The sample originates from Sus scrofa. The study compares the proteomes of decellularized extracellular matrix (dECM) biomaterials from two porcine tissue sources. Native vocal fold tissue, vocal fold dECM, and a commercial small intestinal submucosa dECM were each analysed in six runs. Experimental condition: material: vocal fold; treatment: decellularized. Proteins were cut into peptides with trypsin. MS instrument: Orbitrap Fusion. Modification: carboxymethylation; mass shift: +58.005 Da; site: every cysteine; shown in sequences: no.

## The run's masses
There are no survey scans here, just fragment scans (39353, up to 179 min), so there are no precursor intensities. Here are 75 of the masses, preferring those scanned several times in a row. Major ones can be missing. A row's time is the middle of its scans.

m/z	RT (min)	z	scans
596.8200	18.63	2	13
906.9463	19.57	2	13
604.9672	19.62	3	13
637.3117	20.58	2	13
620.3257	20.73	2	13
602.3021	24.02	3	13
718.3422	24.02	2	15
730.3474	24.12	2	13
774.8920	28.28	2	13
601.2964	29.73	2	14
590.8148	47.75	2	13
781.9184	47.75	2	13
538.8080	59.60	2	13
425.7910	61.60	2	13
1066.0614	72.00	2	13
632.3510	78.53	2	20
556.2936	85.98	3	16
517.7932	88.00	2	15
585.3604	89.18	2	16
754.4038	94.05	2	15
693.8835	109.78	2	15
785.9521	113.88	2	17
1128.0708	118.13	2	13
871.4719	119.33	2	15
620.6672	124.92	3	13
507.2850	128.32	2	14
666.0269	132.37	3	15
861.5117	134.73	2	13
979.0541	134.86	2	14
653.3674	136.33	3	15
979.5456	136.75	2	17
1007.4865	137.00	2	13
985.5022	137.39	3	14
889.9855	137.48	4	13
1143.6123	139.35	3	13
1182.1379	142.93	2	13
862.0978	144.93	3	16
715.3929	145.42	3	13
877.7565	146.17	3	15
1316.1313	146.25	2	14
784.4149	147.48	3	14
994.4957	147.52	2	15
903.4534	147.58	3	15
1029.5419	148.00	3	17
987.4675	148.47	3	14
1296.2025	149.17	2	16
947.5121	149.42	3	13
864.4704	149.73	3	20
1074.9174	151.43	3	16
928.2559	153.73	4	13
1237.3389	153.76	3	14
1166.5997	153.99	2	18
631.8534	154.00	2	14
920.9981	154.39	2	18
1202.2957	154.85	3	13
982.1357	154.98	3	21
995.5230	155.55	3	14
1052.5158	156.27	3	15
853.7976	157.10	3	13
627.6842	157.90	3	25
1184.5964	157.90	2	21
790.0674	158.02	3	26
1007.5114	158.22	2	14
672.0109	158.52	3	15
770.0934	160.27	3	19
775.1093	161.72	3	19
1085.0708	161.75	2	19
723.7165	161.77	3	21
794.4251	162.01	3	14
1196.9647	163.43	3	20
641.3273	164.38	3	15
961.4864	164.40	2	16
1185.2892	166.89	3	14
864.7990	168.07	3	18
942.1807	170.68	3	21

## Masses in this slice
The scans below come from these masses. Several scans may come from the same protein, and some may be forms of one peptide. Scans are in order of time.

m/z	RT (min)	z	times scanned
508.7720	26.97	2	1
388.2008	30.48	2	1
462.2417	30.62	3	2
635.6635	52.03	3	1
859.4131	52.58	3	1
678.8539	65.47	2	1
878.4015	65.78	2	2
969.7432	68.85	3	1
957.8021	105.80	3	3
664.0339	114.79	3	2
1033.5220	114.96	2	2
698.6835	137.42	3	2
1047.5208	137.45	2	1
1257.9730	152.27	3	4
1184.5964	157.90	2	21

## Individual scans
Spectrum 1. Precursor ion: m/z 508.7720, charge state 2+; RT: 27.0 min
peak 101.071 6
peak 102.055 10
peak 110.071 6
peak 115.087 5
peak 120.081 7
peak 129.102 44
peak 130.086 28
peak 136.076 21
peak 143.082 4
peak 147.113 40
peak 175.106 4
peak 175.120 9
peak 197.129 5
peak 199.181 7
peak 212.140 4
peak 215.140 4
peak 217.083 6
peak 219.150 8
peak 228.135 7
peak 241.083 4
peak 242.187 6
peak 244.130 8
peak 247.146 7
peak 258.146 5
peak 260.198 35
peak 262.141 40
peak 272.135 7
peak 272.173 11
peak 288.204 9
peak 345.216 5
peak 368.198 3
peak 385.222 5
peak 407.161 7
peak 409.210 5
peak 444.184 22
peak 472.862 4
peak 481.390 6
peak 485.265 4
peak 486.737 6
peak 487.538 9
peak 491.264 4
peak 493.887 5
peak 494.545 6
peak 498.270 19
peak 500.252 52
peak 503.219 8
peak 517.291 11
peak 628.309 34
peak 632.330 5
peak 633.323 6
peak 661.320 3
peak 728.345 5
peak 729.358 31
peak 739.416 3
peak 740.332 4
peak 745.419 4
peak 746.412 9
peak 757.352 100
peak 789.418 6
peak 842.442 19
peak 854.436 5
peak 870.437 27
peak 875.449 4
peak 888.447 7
Peak labels: 101.071 [imm Q], 102.055 [imm E], 129.102 [y1-H2O], 130.086 [y1-NH3], 147.113 [y1], 242.187 [y2-H2O], 260.198 [y2], 272.135 [b2], 368.198 [b3-NH3], 385.222 [b3], 500.252 [b4], 628.309 [b5], 632.330 [y5], 729.358 [a6], 740.332 [b6-NH3], 745.419 [y6], 757.352 [b6], 842.442 [a7], 870.437 [b7]
Call: [+27.9949]-SRLDQELK
Probability correct: 0.75
Could also be: S[+27.9949]RLDQELK (0.15)

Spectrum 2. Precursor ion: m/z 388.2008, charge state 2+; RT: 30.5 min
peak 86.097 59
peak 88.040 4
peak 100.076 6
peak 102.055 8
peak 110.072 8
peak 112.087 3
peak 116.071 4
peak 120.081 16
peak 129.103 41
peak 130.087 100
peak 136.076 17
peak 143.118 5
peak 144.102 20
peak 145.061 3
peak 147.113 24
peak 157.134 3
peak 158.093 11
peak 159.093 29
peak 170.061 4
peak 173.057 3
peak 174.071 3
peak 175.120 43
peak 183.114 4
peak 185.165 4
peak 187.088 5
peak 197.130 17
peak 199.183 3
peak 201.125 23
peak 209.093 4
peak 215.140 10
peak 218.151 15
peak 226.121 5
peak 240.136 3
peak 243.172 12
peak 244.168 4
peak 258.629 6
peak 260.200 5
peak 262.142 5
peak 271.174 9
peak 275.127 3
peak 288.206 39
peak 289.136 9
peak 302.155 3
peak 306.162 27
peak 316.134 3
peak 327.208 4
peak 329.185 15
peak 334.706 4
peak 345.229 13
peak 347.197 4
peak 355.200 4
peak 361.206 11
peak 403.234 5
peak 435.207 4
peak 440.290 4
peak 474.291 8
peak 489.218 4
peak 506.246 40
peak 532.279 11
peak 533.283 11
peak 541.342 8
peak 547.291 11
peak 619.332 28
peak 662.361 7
Peak labels: 86.097 [imm L/I], 88.040 [imm D], 102.055 [imm E], 112.087 [imm R-NH3], 158.093 [y1-NH3], 175.120 [y1], 226.121 [b3-H2O], 271.174 [y2-NH3], 288.206 [y2], 403.234 [y3], 532.279 [y4]
Call: SVGEDLR
Probability correct: 0.75

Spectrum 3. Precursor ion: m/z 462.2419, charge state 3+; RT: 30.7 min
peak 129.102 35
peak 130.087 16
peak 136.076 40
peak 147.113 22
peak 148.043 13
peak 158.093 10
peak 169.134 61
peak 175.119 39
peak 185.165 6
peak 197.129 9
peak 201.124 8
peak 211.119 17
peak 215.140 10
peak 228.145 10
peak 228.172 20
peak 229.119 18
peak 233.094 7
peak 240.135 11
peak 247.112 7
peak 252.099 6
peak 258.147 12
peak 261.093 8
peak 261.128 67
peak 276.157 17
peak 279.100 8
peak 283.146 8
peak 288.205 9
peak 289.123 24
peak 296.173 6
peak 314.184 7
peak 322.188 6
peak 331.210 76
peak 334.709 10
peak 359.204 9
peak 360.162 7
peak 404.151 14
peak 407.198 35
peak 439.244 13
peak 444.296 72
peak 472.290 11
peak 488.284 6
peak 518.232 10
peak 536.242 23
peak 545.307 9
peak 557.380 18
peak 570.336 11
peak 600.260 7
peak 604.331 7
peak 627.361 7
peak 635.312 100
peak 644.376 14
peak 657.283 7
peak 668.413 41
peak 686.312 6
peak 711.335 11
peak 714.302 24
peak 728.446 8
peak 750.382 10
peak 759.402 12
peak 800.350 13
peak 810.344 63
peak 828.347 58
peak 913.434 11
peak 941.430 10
Peak labels: 158.093 [y1-NH3], 175.119 [y1], 211.119 [b2-NH3], 228.145 [b2], 314.184 [y3-NH3], 331.210 [y3], 439.244 [b4], 444.296 [y4], 557.380 [y5], 600.260 [b5], 657.283 [b6], 686.312 [a7], 714.302 [b7], 728.446 [y7], 800.350 [a8], 828.347 [b8], 913.434 [a9], 941.430 [b9]
Call: ARPNCGGNLLGVR
Probability correct: 0.99

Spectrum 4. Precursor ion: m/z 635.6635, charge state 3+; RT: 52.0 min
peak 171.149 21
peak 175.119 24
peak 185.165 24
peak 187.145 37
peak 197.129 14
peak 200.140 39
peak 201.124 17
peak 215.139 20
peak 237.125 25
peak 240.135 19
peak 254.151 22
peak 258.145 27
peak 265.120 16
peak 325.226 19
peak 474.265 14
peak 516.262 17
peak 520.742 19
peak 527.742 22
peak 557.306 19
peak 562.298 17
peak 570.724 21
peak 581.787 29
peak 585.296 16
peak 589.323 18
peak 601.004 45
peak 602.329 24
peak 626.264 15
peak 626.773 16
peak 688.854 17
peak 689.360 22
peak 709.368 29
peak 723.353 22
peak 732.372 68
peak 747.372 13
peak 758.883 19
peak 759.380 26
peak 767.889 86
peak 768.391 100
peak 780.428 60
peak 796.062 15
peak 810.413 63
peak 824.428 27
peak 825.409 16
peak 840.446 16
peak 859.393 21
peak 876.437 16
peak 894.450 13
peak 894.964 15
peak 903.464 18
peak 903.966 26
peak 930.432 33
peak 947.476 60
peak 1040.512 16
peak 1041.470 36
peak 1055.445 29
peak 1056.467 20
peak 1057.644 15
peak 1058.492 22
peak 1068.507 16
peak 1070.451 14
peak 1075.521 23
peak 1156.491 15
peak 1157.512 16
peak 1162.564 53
Peak labels: 175.119 [y1], 187.145 [internal-TL-CO], 197.129 [internal-TL-H2O], 201.124 [internal-IS], 215.139 [internal-TL], 240.135 [b3-H2O], 258.145 [b3], 562.298 [y5], 581.787 [y10++], 688.854 [y12++], 689.360 [y12++ M+1], 709.368 [y6], 732.372 [y13++], 758.883 [y14-H2O++], 759.380 [y14-NH3++], 767.889 [y14++], 768.391 [y14++ M+1], 810.413 [y7], 824.428 [y15++], 894.450 [y17-H2O++], 903.464 [y17++], 903.966 [y17++ M+1], 947.476 [y8], 1075.521 [y9], 1162.564 [y10]
Call: VGTLASTISQHTFQATSR
Probability correct: 0.99

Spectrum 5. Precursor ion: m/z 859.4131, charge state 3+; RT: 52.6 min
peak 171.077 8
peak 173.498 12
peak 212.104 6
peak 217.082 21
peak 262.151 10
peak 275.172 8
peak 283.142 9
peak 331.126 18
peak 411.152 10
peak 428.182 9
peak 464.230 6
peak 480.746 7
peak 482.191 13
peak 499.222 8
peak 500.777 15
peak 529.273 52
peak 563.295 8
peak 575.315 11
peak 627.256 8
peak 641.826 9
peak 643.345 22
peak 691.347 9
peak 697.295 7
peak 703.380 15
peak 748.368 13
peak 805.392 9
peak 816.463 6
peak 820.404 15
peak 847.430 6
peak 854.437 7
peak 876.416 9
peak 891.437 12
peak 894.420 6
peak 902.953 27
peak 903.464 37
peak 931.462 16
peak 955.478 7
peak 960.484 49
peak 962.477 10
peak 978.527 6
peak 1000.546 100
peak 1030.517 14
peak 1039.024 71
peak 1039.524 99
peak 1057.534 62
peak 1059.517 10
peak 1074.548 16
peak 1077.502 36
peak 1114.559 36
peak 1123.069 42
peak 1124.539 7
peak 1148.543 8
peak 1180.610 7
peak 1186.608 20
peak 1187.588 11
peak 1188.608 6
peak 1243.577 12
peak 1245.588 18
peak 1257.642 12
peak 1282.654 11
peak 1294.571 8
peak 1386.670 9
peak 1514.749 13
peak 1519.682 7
Peak labels: 212.104 [internal-NP], 217.082 [b2], 262.151 [y2], 283.142 [internal-NPA], 331.126 [b3], 411.152 [b4-NH3], 428.182 [b4], 464.230 [internal-PATGH], 482.191 [b5-NH3], 499.222 [b5], 500.777 [y9++], 563.295 [internal-PATGHV], 575.315 [y5], 703.380 [y6], 816.463 [y7], 1000.546 [y9], 1030.517 [y20-NH3++], 1039.024 [y20++], 1039.524 [y20++ M+1], 1074.548 [y21++], 1114.559 [y22-NH3++], 1123.069 [y22++], 1148.543 [b23-H2O++], 1186.608 [y11], 1257.642 [y12], 1386.670 [y13], 1514.749 [y14]
Call: TDNPAPATGHVQEAADPSLQALESR selected as M+1
Probability correct: 0.80
Could also be: TDN[+0.9840]PAPATGHVQEAADPSLQALESR (0.10)

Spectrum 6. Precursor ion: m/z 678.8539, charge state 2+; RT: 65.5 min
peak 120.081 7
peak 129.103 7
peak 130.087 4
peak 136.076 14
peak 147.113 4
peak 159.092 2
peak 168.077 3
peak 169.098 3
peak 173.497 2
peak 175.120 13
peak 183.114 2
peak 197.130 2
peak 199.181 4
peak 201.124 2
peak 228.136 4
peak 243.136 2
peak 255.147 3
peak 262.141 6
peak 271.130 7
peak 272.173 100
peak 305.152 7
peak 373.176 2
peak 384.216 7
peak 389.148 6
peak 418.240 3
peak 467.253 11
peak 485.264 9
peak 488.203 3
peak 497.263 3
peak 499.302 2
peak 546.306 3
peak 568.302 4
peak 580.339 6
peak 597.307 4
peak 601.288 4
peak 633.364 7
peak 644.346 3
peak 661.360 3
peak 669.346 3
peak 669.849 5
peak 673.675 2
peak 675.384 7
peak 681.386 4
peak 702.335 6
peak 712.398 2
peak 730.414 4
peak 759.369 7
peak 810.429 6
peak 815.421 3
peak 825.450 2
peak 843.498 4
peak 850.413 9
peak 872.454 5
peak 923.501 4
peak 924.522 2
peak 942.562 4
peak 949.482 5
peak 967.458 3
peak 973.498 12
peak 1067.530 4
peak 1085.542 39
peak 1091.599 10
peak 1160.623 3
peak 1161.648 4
Peak labels: 175.120 [y1], 243.136 [a2], 255.147 [y2-NH3], 271.130 [b2], 272.173 [y2], 373.176 [internal-DEK], 384.216 [b3], 467.253 [b4-H2O], 485.264 [b4], 488.203 [internal-DEKD], 580.339 [b5-H2O], 644.346 [y5], 669.849 [parent-H2O++], 759.369 [y6], 872.454 [y7], 973.498 [y8], 1067.530 [b9-H2O], 1085.542 [b9]
Call: [+27.9949]-ELLTLDEKDPR
Probability correct: 0.80

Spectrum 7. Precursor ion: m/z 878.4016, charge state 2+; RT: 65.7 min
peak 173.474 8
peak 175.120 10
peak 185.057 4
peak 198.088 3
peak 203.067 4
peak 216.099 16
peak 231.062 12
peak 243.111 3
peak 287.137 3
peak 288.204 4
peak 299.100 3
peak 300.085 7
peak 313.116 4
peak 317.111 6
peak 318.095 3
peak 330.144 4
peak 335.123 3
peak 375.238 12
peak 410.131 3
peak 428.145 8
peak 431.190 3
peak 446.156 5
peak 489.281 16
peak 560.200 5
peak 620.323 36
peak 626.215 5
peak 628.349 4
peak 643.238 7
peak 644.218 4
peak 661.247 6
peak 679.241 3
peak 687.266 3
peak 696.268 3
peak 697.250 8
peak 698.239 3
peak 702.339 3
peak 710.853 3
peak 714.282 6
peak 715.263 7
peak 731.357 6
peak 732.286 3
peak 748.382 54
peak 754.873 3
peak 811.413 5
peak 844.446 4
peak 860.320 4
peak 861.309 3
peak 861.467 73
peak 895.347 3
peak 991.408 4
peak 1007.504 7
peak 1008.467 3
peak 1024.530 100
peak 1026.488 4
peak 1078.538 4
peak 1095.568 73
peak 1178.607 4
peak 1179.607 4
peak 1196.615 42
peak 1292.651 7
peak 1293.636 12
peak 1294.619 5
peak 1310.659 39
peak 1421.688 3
Peak labels: 175.120 [y1], 198.088 [internal-SQ-H2O], 203.067 [a2], 216.099 [internal-SQ], 231.062 [b2], 243.111 [internal-QN], 287.137 [internal-NTA], 288.204 [y2], 300.085 [b3-H2O], 318.095 [b3], 330.144 [internal-SQN], 375.238 [y3], 428.145 [b4-H2O], 431.190 [internal-SQNT], 446.156 [b4], 489.281 [y4], 560.200 [b5], 620.323 [y5], 643.238 [b6-H2O], 644.218 [b6-NH3], 661.247 [b6], 710.853 [y12-H2O++], 715.263 [b7-NH3], 731.357 [y6-NH3], 732.286 [b7], 748.382 [y6], 754.873 [y13-NH3++], 844.446 [y7-NH3], 861.467 [y7], 895.347 [b8], 991.408 [b9-NH3], 1007.504 [y8-NH3], 1024.530 [y8], 1078.538 [y9-NH3], 1095.568 [y9], 1178.607 [y10-H2O], 1179.607 [y10-H2O M+1], 1196.615 [y10], 1292.651 [y11-H2O], 1293.636 [y11-NH3], 1310.659 [y11], 1421.688 [y12-NH3]
Call: DDSQNTAYLQMNSLR
Probability correct: 0.98

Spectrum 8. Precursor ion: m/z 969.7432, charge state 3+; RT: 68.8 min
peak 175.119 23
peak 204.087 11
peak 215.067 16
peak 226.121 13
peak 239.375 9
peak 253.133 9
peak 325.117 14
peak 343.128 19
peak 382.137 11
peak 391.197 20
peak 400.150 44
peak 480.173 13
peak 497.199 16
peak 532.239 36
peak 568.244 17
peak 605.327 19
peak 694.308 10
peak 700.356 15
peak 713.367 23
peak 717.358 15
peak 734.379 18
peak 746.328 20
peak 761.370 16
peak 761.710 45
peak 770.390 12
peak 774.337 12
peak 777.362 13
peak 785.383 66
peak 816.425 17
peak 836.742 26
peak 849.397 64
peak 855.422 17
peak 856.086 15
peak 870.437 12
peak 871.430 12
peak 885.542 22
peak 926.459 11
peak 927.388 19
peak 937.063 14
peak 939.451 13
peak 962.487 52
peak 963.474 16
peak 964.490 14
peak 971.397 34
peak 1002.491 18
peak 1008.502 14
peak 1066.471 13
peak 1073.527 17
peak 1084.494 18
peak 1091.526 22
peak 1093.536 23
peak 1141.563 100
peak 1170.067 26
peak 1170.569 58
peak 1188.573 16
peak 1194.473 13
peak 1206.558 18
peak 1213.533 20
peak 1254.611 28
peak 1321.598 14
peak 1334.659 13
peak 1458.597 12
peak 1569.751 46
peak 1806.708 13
Peak labels: 175.119 [y1], 391.197 [y3], 605.327 [y5], 717.358 [y6-NH3], 734.379 [y6], 774.337 [y13-H2O++], 849.397 [y7], 962.487 [y8], 971.397 [b9], 1066.471 [b10-H2O], 1073.527 [y9-H2O], 1084.494 [b10], 1091.526 [y9], 1206.558 [y10], 1213.533 [b11], 1321.598 [y11], 1806.708 [y15-NH3]
Call: GDAEKPEDELEEEDDDELDETLSER
Probability correct: 0.99

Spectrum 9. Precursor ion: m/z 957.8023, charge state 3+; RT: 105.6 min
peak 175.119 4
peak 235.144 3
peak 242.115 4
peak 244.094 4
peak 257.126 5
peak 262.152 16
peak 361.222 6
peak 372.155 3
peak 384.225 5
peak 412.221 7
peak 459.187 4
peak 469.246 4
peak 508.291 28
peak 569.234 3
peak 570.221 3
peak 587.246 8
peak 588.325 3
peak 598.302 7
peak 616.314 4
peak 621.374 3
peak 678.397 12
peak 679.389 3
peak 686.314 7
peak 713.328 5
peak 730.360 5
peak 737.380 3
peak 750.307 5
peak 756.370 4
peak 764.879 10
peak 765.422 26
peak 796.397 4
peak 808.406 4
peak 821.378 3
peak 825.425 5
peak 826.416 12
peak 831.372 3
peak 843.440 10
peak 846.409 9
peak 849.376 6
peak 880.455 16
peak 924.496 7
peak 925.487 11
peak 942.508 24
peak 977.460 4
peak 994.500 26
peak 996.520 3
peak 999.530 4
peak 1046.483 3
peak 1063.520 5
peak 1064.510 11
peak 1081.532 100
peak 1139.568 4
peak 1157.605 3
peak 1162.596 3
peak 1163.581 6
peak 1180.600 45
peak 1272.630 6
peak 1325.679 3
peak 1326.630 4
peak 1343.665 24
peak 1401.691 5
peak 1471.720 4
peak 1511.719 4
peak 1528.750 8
Peak labels: 175.119 [y1], 242.115 [b3], 244.094 [internal-DQ], 257.126 [internal-QQ], 262.152 [y2], 361.222 [y3], 372.155 [internal-DQQ], 384.225 [a5], 412.221 [b5], 469.246 [b6], 508.291 [y4], 598.302 [b7-H2O], 616.314 [b7], 621.374 [y5], 678.397 [y6], 713.328 [b8-NH3], 730.360 [b8], 765.422 [y7], 825.425 [b9-H2O], 826.416 [b9-NH3], 843.440 [b9], 880.455 [y8], 924.496 [b10-H2O], 925.487 [b10-NH3], 942.508 [b10], 994.500 [y9], 999.530 [b11], 1063.520 [y10-H2O], 1064.510 [y10-NH3], 1081.532 [y10], 1157.605 [b13], 1162.596 [y11-H2O], 1163.581 [y11-NH3], 1180.600 [y11], 1272.630 [b14], 1326.630 [y12-NH3], 1343.665 [y12], 1471.720 [y13], 1511.719 [b16-NH3], 1528.750 [b16]
Call: GPSGLGFNIVGGTDQQYVSNDSGIFVSR
Probability correct: 0.99

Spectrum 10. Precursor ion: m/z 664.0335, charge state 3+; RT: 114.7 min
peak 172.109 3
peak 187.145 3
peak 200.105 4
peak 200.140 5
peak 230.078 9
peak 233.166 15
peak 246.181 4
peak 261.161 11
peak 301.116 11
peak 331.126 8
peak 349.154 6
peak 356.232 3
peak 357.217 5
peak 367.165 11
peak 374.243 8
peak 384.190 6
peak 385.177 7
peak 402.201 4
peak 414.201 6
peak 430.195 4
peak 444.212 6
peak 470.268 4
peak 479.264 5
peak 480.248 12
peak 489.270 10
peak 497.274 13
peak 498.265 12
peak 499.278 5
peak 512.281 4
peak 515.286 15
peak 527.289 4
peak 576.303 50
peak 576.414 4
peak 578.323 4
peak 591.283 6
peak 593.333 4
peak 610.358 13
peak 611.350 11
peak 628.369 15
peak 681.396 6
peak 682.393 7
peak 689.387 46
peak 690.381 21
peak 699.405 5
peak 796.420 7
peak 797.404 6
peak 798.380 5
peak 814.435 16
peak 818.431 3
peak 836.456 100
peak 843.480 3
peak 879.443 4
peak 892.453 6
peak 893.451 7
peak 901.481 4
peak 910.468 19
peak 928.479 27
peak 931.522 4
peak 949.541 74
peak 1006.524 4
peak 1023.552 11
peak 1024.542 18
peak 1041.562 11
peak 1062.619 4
Peak labels: 172.109 [a2], 200.105 [b2], 230.078 [internal-DN], 233.166 [internal-IF-CO], 246.181 [y2], 261.161 [internal-IF], 301.116 [internal-ADN], 331.126 [internal-SDQ], 356.232 [y3-H2O], 357.217 [y3-NH3], 374.243 [y3], 384.190 [b4-H2O], 385.177 [b4-NH3], 402.201 [b4], 414.201 [internal-IADN], 430.195 [internal-SDQV], 444.212 [internal-LSDQ], 489.270 [y4], 497.274 [b5-H2O], 515.286 [b5], 576.303 [y5], 610.358 [b6-H2O], 628.369 [b6], 681.396 [b7-H2O], 689.387 [y6], 699.405 [b7], 796.420 [b8-H2O], 797.404 [b8-NH3], 814.435 [b8], 836.456 [y7], 910.468 [b9-H2O], 928.479 [b9], 931.522 [y17++], 949.541 [y8], 1023.552 [b10-H2O], 1024.542 [b10-NH3], 1041.562 [b10], 1062.619 [y9]
Call: QATTIIADNIIFLSDQVK
Probability correct: 0.99

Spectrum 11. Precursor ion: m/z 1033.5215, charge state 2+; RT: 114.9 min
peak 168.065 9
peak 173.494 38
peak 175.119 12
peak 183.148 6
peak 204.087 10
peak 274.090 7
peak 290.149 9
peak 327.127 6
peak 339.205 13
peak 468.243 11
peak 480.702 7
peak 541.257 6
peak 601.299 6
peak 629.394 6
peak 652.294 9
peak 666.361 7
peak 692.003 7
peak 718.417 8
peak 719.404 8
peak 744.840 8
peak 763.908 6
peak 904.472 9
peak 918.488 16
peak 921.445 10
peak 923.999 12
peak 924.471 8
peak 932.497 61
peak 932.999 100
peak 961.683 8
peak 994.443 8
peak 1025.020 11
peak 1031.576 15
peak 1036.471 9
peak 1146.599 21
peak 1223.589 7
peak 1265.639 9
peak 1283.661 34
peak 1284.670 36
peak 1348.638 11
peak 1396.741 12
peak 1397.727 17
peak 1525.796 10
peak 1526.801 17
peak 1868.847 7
Peak labels: 175.119 [y1], 290.149 [y2], 339.205 [internal-PIQ], 468.243 [internal-PIQE], 541.257 [b5], 601.299 [b11-H2O++], 652.294 [b6-H2O], 718.417 [y6], 918.488 [y8], 932.497 [y16++], 932.999 [y16++ M+1], 1025.020 [parent-NH3++], 1031.576 [y9], 1146.599 [y10], 1265.639 [y11-H2O], 1283.661 [y11], 1284.670 [y11 M+1], 1348.638 [b12], 1396.741 [y12], 1525.796 [y13], 1526.801 [y13 M+1]
Call: SDPIQELHDLAEITTLDR
Probability correct: 0.99

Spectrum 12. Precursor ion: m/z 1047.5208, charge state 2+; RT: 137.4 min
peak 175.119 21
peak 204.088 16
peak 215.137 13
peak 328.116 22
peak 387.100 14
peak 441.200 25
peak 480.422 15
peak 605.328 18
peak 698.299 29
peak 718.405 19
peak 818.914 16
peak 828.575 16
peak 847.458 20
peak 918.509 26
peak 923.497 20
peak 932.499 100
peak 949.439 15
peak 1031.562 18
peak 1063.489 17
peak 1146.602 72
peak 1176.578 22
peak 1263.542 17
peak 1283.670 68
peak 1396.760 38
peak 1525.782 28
Compared with scan 11, the neutral mass is about 28.00 Da heavier. Recurring here: scan 11's y1, y6, y9, y10, y11, y12, y13 and y16++.
Peak labels: 175.119 [y1], 328.116 [b3], 441.200 [b4], 605.328 [y5], 698.299 [b6], 718.405 [y6], 818.914 [y14-NH3++], 847.458 [y7], 923.497 [y16-H2O++], 932.499 [y16++], 1031.562 [y9], 1063.489 [b9], 1146.602 [y10], 1283.670 [y11], 1396.760 [y12], 1525.782 [y13]
Call: [+27.9949]-SDPIQELHDLAEITTLDR
Probability correct: 0.85
Could also be: S[+27.9949]DPIQELHDLAEITTLDR (0.05)

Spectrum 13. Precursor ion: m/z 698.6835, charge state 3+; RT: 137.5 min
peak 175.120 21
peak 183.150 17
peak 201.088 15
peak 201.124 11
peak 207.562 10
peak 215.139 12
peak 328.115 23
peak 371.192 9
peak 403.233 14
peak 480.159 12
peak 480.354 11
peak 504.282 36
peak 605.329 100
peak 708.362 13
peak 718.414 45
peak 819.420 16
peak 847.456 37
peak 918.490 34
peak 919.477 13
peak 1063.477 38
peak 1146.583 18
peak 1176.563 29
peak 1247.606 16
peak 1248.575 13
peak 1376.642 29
The same neutral mass as scan 12, at another charge and at about the same time. Shared peaks include that scan's b3, b9, y1, y5, y6 and y7.
Peak labels: 175.120 [y1], 201.088 [internal-AE], 215.139 [internal-IT], 328.115 [b3], 403.233 [y3], 504.282 [y4], 605.329 [y5], 718.414 [y6], 847.456 [y7], 918.490 [y8], 1063.477 [b9], 1176.563 [b10], 1247.606 [b11], 1376.642 [b12]
Call: [+27.9949]-SDPIQELHDLAEITTLDR
Probability correct: 0.80
Could also be: S[+27.9949]DPIQELHDLAEITTLDR (0.05)

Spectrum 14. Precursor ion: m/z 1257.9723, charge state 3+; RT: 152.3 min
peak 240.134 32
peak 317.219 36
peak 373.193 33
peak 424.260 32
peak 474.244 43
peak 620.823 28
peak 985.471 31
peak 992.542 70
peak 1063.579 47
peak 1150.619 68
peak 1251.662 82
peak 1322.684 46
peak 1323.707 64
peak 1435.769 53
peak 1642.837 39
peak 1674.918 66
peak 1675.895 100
Peak labels: 240.134 [internal-PAA], 317.219 [y3], 373.193 [b3], 424.260 [internal-PAALA], 474.244 [b4], 985.471 [b9], 992.542 [y9], 1063.579 [y10], 1150.619 [y11], 1251.662 [y12], 1322.684 [y13], 1435.769 [y14], 1674.918 [y17]
Call: MIQTPDADLDVTNIIQAEEPAALATSAFDLNSVLGK
Probability correct: 0.90

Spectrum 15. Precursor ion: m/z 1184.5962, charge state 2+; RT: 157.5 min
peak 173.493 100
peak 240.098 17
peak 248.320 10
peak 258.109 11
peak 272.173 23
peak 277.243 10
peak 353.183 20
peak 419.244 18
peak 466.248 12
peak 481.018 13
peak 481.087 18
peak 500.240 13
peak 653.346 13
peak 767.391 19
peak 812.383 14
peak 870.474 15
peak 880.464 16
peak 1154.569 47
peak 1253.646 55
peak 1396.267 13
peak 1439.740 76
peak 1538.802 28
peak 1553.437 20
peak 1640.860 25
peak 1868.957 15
Peak labels: 240.098 [b2-H2O], 258.109 [b2], 272.173 [y2], 353.183 [b3-H2O], 419.244 [y3], 500.240 [b4], 653.346 [y5], 767.391 [y6], 812.383 [b7-H2O], 880.464 [y7], 1154.569 [y9], 1253.646 [y10], 1439.740 [y12], 1538.802 [y13], 1868.957 [y16]
Call: EQLETQTVSVVCLLNSFFPR
Probability correct: 0.99

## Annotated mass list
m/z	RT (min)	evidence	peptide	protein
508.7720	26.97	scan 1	[+27.9949]-SRLDQELK (site uncertain)	RPS9
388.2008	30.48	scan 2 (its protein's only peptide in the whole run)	SVGEDLR (uncertain)	NADSYN1, if the peptide is right (rests on one peptide)
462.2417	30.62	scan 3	ARPNCGGNLLGVR	ACAN
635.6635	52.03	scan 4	VGTLASTISQHTFQATSR	Perilipin 1 (A0A8D1AJ44)
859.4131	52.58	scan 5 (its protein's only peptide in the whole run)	TDNPAPATGHVQEAADPSLQALESR selected as M+1 (uncertain)	AIMP2 (rests on one peptide)
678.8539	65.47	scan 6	[+27.9949]-ELLTLDEKDPR (uncertain)	RPS9, if the peptide is right
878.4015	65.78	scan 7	DDSQNTAYLQMNSLR	IGHG (or a close relative)
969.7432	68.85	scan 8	GDAEKPEDELEEEDDDELDETLSER	Mitochondrial import receptor subunit TOM22 homolog (A0A8D1QHQ9)
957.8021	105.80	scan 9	GPSGLGFNIVGGTDQQYVSNDSGIFVSR	Synaptojanin-2-binding protein (A0A480N646)
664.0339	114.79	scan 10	QATTIIADNIIFLSDQVK	SSBP1
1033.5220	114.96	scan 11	SDPIQELHDLAEITTLDR	Endoplasmic reticulum resident protein 44 (A0A8D1ZJX5)
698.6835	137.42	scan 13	[+27.9949]-SDPIQELHDLAEITTLDR (site uncertain)	Endoplasmic reticulum resident protein 44 (A0A8D1ZJX5)
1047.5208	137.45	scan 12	[+27.9949]-SDPIQELHDLAEITTLDR (site uncertain)	Endoplasmic reticulum resident protein 44 (A0A8D1ZJX5)
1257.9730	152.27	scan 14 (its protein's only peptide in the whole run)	MIQTPDADLDVTNIIQAEEPAALATSAFDLNSVLGK	AIMP2 (rests on one peptide)
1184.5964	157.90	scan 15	EQLETQTVSVVCLLNSFFPR	Ig-like domain-containing protein (A0A4X1W4H6)

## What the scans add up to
- Scans 5 and 14: 2 peptides of Aminoacyl tRNA synthetase complex interacting multifunctional protein 2 (AIMP2, A0A8D1WTI3). These scans cover residues 34-58 and 79-114 of its 374 residues.